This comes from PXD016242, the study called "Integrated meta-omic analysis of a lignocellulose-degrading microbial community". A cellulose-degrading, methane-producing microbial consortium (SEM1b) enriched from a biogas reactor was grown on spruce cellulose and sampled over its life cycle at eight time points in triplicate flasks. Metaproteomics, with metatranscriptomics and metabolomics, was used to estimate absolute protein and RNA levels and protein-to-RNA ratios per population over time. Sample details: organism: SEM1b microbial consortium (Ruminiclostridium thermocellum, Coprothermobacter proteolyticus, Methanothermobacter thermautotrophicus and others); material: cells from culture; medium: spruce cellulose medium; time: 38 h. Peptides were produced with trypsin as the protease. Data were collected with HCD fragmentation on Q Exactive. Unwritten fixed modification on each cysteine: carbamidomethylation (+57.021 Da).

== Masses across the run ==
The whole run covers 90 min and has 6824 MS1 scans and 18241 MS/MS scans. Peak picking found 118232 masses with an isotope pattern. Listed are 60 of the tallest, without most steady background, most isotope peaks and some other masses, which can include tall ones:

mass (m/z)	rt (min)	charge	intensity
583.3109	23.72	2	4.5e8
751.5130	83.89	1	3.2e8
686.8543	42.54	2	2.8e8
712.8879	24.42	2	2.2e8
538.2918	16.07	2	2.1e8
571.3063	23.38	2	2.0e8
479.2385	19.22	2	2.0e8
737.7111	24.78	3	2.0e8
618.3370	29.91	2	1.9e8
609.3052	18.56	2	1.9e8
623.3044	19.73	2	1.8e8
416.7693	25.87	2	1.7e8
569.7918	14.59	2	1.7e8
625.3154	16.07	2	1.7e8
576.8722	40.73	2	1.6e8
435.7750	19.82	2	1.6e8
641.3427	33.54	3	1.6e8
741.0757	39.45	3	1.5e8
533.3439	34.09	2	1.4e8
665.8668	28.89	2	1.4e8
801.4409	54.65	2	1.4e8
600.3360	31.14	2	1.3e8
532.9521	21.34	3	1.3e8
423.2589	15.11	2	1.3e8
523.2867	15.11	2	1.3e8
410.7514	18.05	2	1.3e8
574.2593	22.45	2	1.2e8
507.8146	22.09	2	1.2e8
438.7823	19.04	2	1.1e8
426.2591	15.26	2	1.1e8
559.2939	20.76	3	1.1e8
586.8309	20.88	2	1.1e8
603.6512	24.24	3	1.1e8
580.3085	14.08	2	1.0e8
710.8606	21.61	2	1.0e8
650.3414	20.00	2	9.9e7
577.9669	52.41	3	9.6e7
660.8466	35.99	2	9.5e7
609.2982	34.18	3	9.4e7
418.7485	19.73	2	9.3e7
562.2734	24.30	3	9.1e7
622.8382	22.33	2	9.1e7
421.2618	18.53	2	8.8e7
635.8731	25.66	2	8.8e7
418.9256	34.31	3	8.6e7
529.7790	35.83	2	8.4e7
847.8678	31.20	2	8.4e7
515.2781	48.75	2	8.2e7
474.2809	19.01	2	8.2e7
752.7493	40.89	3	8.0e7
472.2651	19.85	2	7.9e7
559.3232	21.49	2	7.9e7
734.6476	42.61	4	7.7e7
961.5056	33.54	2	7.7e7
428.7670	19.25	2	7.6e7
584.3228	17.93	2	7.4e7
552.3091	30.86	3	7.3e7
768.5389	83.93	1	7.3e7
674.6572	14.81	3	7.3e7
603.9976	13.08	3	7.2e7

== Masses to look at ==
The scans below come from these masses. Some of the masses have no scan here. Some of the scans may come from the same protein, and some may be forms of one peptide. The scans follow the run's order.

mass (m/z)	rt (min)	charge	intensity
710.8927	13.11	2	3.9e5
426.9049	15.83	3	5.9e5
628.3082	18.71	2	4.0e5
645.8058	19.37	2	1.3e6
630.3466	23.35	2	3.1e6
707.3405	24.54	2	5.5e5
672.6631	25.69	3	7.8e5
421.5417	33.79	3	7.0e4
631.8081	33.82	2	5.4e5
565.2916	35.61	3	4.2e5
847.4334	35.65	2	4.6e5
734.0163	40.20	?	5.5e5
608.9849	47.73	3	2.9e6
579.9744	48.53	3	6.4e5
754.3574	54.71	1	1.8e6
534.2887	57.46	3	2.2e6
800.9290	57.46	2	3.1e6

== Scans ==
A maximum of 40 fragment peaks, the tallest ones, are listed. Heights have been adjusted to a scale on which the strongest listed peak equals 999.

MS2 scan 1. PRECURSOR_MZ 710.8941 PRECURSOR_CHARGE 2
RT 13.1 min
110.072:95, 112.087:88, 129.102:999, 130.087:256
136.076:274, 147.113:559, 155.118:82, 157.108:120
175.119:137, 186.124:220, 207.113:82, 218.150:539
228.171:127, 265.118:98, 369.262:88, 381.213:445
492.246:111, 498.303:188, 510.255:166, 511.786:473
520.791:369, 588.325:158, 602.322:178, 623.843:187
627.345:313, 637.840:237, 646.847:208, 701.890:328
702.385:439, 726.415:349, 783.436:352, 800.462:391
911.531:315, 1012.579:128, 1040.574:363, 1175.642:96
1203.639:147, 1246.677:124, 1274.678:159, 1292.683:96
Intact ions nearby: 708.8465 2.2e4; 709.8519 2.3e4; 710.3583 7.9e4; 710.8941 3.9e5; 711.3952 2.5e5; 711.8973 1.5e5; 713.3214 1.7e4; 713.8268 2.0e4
What each peak is: [(112.09, "imm. R-NH3"), (129.10, "y1-H2O"), (130.09, "y1-NH3"), (136.08, "imm. Y"), (147.11, "y1"), (186.12, "internal GK"), (218.15, "y2"), (369.26, "b3"), (381.21, "y3"), (492.25, "y4-H2O"), (498.30, "b4"), (510.26, "y4"), (511.79, "b9-H2O^2"), (520.79, "b9^2"), (602.32, "b10^2"), (623.84, "y11-H2O^2"), (627.35, "b5"), (637.84, "b11^2"), (701.89, "precursor-H2O^2"), (702.39, "precursor-NH3^2"), (726.42, "b6"), (783.44, "b7"), (911.53, "b8"), (1012.58, "a9"), (1040.57, "b9"), (1175.64, "a10"), (1203.64, "b10"), (1246.68, "y11-H2O"), (1274.68, "b11")]
Proposed peptides:
1. RVIEEVGKEYAK | firm, 99%
Source protein: Pyruvate synthase subunit PorA (porA, F4LRY4, Tepidanaerobacter acetatoxydans)

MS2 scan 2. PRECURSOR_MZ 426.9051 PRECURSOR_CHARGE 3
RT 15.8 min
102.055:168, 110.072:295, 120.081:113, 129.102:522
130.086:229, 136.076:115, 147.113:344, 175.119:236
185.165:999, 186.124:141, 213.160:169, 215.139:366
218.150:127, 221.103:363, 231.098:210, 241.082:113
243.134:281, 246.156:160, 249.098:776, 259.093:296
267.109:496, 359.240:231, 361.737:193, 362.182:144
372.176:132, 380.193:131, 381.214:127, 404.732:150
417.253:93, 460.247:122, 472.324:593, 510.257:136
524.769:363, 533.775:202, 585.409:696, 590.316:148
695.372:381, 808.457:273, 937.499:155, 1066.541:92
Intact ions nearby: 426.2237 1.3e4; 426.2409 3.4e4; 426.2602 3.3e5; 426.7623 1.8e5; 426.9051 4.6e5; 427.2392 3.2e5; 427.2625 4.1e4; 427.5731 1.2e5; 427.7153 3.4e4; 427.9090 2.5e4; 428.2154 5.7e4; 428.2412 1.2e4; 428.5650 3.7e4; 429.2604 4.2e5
What each peak is: none
Proposed peptides: no reliable match

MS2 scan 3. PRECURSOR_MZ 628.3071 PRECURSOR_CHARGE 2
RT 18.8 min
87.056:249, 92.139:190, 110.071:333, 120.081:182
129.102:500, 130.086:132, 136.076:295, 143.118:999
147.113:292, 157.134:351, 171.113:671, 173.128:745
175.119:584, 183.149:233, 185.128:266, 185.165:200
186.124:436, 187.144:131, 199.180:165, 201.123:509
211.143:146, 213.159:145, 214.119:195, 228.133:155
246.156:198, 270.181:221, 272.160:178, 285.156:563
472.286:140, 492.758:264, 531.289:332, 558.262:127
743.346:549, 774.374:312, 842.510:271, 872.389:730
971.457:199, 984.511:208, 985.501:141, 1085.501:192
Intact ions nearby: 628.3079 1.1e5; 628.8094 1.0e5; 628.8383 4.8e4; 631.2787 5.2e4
What each peak is: [(87.06, "imm. N"), (136.08, "imm. Y"), (143.12, "a2"), (171.11, "b2"), (175.12, "y1"), (285.16, "b3"), (558.26, "y4"), (743.35, "y6"), (872.39, "y7"), (971.46, "y8"), (1085.50, "y9")]
Proposed peptides:
1. GINVEGQGYYR | firm, 99%
Source protein: Extracellular solute-binding protein family 3 (TEPIRE1_0861, F4LX01, Tepidanaerobacter acetatoxydans)

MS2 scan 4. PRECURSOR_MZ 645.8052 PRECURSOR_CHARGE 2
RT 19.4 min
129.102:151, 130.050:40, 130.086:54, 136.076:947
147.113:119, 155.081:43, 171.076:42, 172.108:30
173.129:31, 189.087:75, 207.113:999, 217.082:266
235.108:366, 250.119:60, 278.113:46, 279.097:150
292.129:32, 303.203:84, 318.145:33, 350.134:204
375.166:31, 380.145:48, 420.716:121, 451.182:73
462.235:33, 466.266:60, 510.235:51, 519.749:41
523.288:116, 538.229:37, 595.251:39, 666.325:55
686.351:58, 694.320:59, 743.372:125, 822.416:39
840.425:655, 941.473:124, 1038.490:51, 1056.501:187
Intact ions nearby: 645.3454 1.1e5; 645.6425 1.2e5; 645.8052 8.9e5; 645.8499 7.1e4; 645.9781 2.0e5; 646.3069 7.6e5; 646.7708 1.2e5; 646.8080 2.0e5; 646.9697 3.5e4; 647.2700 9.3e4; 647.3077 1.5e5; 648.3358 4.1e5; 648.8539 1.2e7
What each peak is: [(129.10, "y1-H2O"), (130.09, "y1-NH3"), (136.08, "imm. Y"), (147.11, "y1"), (155.08, "internal PG"), (189.09, "internal DT-CO"), (207.11, "a2"), (217.08, "internal DT"), (235.11, "b2"), (278.11, "internal GYG"), (279.10, "internal YD"), (303.20, "y3"), (318.15, "internal PGY"), (350.13, "b3"), (375.17, "internal PGYG"), (380.15, "internal YDT"), (420.72, "y8^2"), (451.18, "b4"), (462.24, "y9-H2O^2"), (466.27, "y4"), (519.75, "y10-H2O^2"), (523.29, "y5"), (538.23, "internal PGYGY"), (595.25, "internal PGYGYG"), (686.35, "y6"), (743.37, "y7"), (840.43, "y8"), (941.47, "y9"), (1038.49, "y10-H2O"), (1056.50, "y10")]
Proposed peptides:
1. AYDTPGYGYGVK | firm, 99%
Source protein: Aminotransferase class V (TEPIRE1_1470, F4LUX8, Tepidanaerobacter acetatoxydans)

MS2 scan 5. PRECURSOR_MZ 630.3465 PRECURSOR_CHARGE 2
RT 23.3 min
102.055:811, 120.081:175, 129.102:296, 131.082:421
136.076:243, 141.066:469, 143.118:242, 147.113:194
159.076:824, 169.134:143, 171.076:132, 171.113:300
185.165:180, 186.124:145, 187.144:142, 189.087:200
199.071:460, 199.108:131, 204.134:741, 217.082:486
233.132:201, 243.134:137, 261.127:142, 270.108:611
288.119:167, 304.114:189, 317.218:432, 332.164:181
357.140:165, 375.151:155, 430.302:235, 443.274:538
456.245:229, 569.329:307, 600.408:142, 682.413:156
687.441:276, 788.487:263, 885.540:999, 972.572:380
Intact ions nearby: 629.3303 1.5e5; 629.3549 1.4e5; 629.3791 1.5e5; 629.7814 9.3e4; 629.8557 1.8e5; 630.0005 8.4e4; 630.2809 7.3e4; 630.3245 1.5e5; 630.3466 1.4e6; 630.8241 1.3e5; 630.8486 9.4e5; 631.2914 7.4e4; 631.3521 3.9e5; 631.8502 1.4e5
What each peak is: [(102.06, "imm. E"), (129.10, "y1-H2O"), (131.08, "a2"), (141.07, "b2-H2O"), (143.12, "internal GL-CO"), (147.11, "y1"), (159.08, "b2"), (171.08, "internal TS-H2O"), (171.11, "internal GL"), (186.12, "y2-H2O"), (189.09, "internal TS"), (199.07, "internal SE-H2O"), (199.11, "internal PT"), (204.13, "y2"), (217.08, "internal SE"), (270.11, "b3-H2O"), (288.12, "b3"), (304.11, "internal SES"), (317.22, "y3"), (357.14, "b4-H2O"), (375.15, "b4"), (430.30, "y4"), (443.27, "y9^2"), (456.25, "internal PTSGL"), (569.33, "internal PTSGLI"), (600.41, "y6"), (687.44, "y7"), (788.49, "y8"), (885.54, "y9"), (972.57, "y10")]
Proposed peptides:
1. ASESPTSGLIIGK | firm, 99%
Source protein: Aminotransferase class V (TEPIRE1_1470, F4LUX8, Tepidanaerobacter acetatoxydans)

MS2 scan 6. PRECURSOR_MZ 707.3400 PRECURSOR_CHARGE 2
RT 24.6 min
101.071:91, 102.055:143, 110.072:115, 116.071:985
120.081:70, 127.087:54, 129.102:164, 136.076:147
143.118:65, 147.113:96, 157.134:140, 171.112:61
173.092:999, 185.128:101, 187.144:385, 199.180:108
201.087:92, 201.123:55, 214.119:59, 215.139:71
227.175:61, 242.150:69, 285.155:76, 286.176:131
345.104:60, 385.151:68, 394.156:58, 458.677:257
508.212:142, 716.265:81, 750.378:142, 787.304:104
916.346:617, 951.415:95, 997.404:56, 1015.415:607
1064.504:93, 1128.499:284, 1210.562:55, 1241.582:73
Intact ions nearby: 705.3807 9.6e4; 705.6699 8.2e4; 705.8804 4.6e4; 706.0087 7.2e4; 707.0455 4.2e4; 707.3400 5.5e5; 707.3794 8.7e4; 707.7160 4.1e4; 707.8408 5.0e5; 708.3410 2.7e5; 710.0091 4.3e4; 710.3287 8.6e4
What each peak is: [(102.06, "imm. E"), (110.07, "imm. H"), (116.07, "y1"), (143.12, "internal LG-CO"), (171.11, "internal LG"), (173.09, "y2"), (199.18, "internal IL-CO"), (201.09, "internal EA"), (227.18, "internal IL"), (286.18, "y3"), (385.15, "b8-H2O^2"), (394.16, "b8^2"), (458.68, "b9^2"), (508.21, "b10^2"), (716.27, "b7"), (787.30, "b8"), (916.35, "b9"), (951.42, "b10-CH4SO"), (997.40, "b10-H2O"), (1015.42, "b10"), (1064.50, "b11-CH4SO"), (1128.50, "b11"), (1241.58, "b12")]
Proposed peptides:
1. HSM[Oxidation]EAGSAEVILGP | firm, 99%
Source protein: Zinc protease, putative (COPRO5265_0537, B5Y7Z9, Coprothermobacter proteolyticus)

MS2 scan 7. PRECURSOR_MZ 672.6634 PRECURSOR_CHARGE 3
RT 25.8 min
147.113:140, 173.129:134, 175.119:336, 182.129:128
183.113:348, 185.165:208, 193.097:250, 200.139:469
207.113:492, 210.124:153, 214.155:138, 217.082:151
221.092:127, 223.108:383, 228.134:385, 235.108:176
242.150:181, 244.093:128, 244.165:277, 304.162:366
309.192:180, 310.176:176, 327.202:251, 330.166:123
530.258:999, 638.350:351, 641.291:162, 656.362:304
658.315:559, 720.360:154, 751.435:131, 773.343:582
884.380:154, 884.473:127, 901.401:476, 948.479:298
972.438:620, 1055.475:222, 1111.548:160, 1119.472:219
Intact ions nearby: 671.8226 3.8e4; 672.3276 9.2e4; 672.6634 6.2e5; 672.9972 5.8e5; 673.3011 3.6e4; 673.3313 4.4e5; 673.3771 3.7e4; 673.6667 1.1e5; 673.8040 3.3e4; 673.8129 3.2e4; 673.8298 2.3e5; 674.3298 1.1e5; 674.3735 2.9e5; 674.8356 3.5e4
What each peak is: [(175.12, "y1"), (200.14, "a2"), (210.12, "b2-H2O"), (214.16, "internal IQ-CO"), (217.08, "internal SE"), (228.13, "b2"), (242.15, "internal IQ"), (244.09, "internal QD"), (304.16, "y2"), (309.19, "b3-H2O"), (310.18, "b3-NH3"), (327.20, "b3"), (330.17, "internal ISE"), (530.26, "y4"), (638.35, "b6-H2O"), (641.29, "y5-NH3"), (656.36, "b6"), (658.32, "y5"), (751.44, "b7-H2O"), (773.34, "y6"), (884.38, "y7-NH3"), (901.40, "y7"), (972.44, "y8"), (1055.48, "y9-CH4SO"), (1119.47, "y9")]
Proposed peptides:
1. QVVISEIQM[Oxidation]AQDQPEER | firm, 99%
Source protein: Zinc protease, putative (COPRO5265_0537, B5Y7Z9, Coprothermobacter proteolyticus)

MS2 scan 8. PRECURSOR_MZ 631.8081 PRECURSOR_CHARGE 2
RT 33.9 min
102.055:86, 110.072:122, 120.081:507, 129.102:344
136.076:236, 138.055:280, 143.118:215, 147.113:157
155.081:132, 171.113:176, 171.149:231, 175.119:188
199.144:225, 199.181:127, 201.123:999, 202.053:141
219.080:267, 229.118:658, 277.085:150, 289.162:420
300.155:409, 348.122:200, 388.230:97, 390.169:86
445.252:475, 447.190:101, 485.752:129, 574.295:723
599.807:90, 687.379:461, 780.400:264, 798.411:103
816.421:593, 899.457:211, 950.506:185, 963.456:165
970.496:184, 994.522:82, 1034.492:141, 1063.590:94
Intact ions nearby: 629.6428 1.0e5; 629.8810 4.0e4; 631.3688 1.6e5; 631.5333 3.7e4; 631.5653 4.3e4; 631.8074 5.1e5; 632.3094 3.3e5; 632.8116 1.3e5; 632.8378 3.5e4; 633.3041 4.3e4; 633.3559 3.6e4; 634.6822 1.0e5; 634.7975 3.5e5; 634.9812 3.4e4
What each peak is: [(102.06, "imm. E"), (175.12, "y1"), (201.12, "a2"), (219.08, "internal AM[Oxidation]"), (229.12, "b2"), (277.09, "internal M[Oxidation]E"), (289.16, "y3"), (300.16, "b3"), (348.12, "internal AM[Oxidation]E"), (388.23, "y4"), (390.17, "internal M[Oxidation]EI"), (445.25, "y5"), (447.19, "b4"), (574.30, "y6"), (599.81, "precursor-CH4SO^2"), (687.38, "y7"), (798.41, "y8-H2O"), (816.42, "y8"), (899.46, "y9-CH4SO"), (963.46, "y9"), (970.50, "y10-CH4SO"), (1034.49, "y10")]
Proposed peptides:
1. DLAM[Oxidation]EIEGVGGR | firm, 99%
Source protein: Zinc protease, putative (COPRO5265_0537, B5Y7Z9, Coprothermobacter proteolyticus)

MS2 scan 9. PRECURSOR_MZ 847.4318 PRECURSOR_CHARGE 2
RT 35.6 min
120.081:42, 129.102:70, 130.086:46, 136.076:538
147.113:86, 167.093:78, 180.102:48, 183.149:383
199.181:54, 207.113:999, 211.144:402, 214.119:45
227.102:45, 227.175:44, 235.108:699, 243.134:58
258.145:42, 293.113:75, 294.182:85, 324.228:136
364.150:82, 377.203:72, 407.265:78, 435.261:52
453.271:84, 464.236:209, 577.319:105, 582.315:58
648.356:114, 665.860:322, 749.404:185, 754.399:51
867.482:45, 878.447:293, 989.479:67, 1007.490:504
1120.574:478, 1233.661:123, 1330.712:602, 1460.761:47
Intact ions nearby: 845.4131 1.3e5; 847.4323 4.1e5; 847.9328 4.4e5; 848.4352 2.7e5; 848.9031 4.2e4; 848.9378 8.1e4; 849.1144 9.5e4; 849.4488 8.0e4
What each peak is: [(129.10, "y1-H2O"), (130.09, "y1-NH3"), (136.08, "imm. Y"), (147.11, "y1"), (183.15, "internal PL-CO"), (199.18, "internal LL-CO"), (207.11, "a2"), (211.14, "internal PL"), (227.10, "internal EP"), (227.18, "internal LL"), (235.11, "b2"), (243.13, "internal LE"), (258.15, "y2-H2O"), (293.11, "internal YE"), (324.23, "internal PLL"), (364.15, "b3"), (377.20, "y3"), (453.27, "internal EPLL"), (464.24, "y4"), (577.32, "y5"), (582.32, "internal PLLEE"), (648.36, "y6"), (665.86, "y12^2"), (749.40, "y7"), (878.45, "y8"), (989.48, "y9-H2O"), (1007.49, "y9"), (1120.57, "y10"), (1233.66, "y11"), (1330.71, "y12")]
Proposed peptides:
1. AYEPLLEETALSTEK | firm, 99%
Source protein: Zinc protease, putative (COPRO5265_0537, B5Y7Z9, Coprothermobacter proteolyticus)

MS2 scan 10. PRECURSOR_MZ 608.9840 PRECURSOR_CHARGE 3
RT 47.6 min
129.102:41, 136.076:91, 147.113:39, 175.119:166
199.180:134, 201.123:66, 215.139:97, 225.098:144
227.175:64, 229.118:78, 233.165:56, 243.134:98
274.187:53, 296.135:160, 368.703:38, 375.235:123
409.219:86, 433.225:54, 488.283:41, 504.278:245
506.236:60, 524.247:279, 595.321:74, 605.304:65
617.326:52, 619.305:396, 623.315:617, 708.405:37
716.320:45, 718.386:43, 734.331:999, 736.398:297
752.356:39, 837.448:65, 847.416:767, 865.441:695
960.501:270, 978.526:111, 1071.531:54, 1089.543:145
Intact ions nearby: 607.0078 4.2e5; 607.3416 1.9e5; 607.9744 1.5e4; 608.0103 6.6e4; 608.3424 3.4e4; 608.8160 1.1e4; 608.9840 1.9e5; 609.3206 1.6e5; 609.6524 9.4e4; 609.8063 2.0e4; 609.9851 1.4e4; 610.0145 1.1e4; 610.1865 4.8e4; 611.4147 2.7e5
What each peak is: [(175.12, "y1"), (199.18, "internal IL-CO"), (201.12, "internal TV"), (215.14, "internal LE-CO"), (225.10, "b2"), (227.18, "internal IL"), (229.12, "internal LD"), (243.13, "internal LE"), (274.19, "y2"), (296.14, "b3"), (368.70, "b7^2"), (375.24, "y3"), (409.22, "b4"), (433.23, "b8^2"), (504.28, "y4"), (506.24, "b5-H2O"), (524.25, "b5"), (595.32, "a6"), (605.30, "b6-H2O"), (619.31, "y5"), (623.32, "b6"), (708.41, "a7"), (716.32, "y6-H2O"), (718.39, "b7-H2O"), (734.33, "y6"), (736.40, "b7"), (837.45, "a8"), (847.42, "y7"), (865.44, "b8"), (960.50, "y8"), (978.53, "b9"), (1071.53, "y9-H2O"), (1089.54, "y9")]
Proposed peptides:
1. SHALDVLEILDDETVR | firm, 99%
Source protein: Pyruvate synthase subunit PorA (porA, F4LRY4, Tepidanaerobacter acetatoxydans)

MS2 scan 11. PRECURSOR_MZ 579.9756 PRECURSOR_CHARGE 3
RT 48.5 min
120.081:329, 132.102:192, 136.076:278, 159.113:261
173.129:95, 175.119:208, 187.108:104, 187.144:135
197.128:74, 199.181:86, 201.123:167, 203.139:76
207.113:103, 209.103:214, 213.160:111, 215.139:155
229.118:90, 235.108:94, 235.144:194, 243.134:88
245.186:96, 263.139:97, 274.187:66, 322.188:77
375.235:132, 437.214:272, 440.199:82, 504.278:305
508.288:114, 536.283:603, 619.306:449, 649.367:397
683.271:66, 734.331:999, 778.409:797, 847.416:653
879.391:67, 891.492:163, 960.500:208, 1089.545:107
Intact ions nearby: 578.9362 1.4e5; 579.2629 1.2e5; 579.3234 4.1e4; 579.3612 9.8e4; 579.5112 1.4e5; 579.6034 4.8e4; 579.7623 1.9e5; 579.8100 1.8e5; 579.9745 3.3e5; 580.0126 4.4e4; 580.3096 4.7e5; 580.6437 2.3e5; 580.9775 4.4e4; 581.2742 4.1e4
Against scan 10, this peptide measures about 87.03 Da lighter. Recurring here: that scan's y2, y3, y4, y5, y6, y7, y8 and y9. Shifted by that mass: that scan's b3 to 209.10 (b2 here), b4 to 322.19 (b3 here), b5 to 437.21 (b4 here), b6 to 536.28 (b5 here), b7 to 649.37 (b6 here).
What each peak is: [(173.13, "internal TV-CO"), (175.12, "y1"), (201.12, "internal TV"), (209.10, "b2"), (213.16, "internal VL"), (215.14, "internal LE-CO"), (229.12, "internal LD"), (243.13, "internal LE"), (274.19, "y2"), (322.19, "b3"), (375.24, "y3"), (437.21, "b4"), (504.28, "y4"), (508.29, "a5"), (536.28, "b5"), (619.31, "y5"), (649.37, "b6"), (734.33, "y6"), (778.41, "b7"), (847.42, "y7"), (891.49, "b8"), (960.50, "y8"), (1089.55, "y9")]
Proposed peptides:
1. HALDVLEILDDETVR | firm, 99%
Source protein: Pyruvate synthase subunit PorA (porA, F4LRY4, Tepidanaerobacter acetatoxydans)

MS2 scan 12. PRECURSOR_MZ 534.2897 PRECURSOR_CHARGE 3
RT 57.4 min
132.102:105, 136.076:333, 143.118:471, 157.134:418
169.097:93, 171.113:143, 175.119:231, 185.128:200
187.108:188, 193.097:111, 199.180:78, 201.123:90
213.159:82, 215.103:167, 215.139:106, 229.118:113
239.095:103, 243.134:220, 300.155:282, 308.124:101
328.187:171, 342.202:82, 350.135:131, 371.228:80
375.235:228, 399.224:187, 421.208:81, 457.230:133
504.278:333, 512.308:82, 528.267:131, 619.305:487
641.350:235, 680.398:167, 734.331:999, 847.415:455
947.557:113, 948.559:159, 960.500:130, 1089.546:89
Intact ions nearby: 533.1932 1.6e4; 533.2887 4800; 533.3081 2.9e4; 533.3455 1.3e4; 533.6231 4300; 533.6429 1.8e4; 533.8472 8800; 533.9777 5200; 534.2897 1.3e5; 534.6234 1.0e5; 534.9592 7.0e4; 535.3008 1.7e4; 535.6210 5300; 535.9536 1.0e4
Compared with scan 11, the neutral mass is about 137.06 Da lighter. Recurring here: that scan's y1, y3, y4, y5, y6, y7, y8 and y9. Shifted by that mass: scan 11's b3 to 185.13 (b2 here), b4 to 300.16 (b3 here), b5 to 399.22 (b4 here), b6 to 512.31 (b5 here), b7 to 641.35 (b6 here).
What each peak is: [(157.13, "a2"), (175.12, "y1"), (185.13, "b2"), (187.11, "internal DV-CO"), (201.12, "internal TV"), (213.16, "internal VL"), (215.10, "internal DV"), (215.14, "internal LE-CO"), (229.12, "internal LD"), (243.13, "internal LE"), (300.16, "b3"), (328.19, "internal LDV"), (342.20, "internal VLE"), (371.23, "a4"), (375.24, "y3"), (399.22, "b4"), (457.23, "internal DVLE"), (504.28, "y4"), (512.31, "b5"), (619.31, "y5"), (641.35, "b6"), (734.33, "y6"), (847.42, "y7"), (960.50, "y8"), (1089.55, "y9")]
Proposed peptides:
1. ALDVLEILDDETVR | firm, 99%
Source protein: Pyruvate synthase subunit PorA (porA, F4LRY4, Tepidanaerobacter acetatoxydans)

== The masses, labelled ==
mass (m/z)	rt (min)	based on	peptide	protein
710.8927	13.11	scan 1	RVIEEVGKEYAK	porA
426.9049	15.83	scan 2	not assigned	-
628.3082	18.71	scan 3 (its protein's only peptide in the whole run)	GINVEGQGYYR	Extracellular solute-binding protein family 3 (F4LX01) (rests on one peptide)
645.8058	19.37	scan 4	AYDTPGYGYGVK	Aminotransferase class V (F4LUX8)
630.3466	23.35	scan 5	ASESPTSGLIIGK	Aminotransferase class V (F4LUX8)
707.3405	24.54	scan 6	HSM[Oxidation]EAGSAEVILGP	Zinc protease, putative (B5Y7Z9)
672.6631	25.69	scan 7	QVVISEIQM[Oxidation]AQDQPEER	Zinc protease, putative (B5Y7Z9)
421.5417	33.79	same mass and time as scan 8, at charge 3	DLAM[Oxidation]EIEGVGGR	Zinc protease, putative (B5Y7Z9)
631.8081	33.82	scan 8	DLAM[Oxidation]EIEGVGGR	Zinc protease, putative (B5Y7Z9)
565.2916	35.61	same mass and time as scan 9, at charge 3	AYEPLLEETALSTEK	Zinc protease, putative (B5Y7Z9)
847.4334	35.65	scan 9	AYEPLLEETALSTEK	Zinc protease, putative (B5Y7Z9)
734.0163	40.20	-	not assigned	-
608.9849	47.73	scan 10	SHALDVLEILDDETVR	porA
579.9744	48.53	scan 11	HALDVLEILDDETVR	porA
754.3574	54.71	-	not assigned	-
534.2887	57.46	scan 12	ALDVLEILDDETVR	porA
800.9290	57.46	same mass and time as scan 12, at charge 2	ALDVLEILDDETVR	porA

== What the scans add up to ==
- Scans 1, 10, 11 and 12: 4 peptides of Pyruvate synthase subunit PorA (porA, F4LRY4, Tepidanaerobacter acetatoxydans). These scans cover residues 173-188 and 234-245 of its 393 residues.
- Scans 4 and 5: 2 peptides of Aminotransferase class V (TEPIRE1_1470, F4LUX8, Tepidanaerobacter acetatoxydans). These scans cover residues 228-239 and 292-304 of its 488 residues.
- Scans 6, 7, 8 and 9: 4 peptides of Zinc protease, putative (COPRO5265_0537, B5Y7Z9, Coprothermobacter proteolyticus). These scans cover residues 62-73, 105-136 and 389-402 of its 402 residues.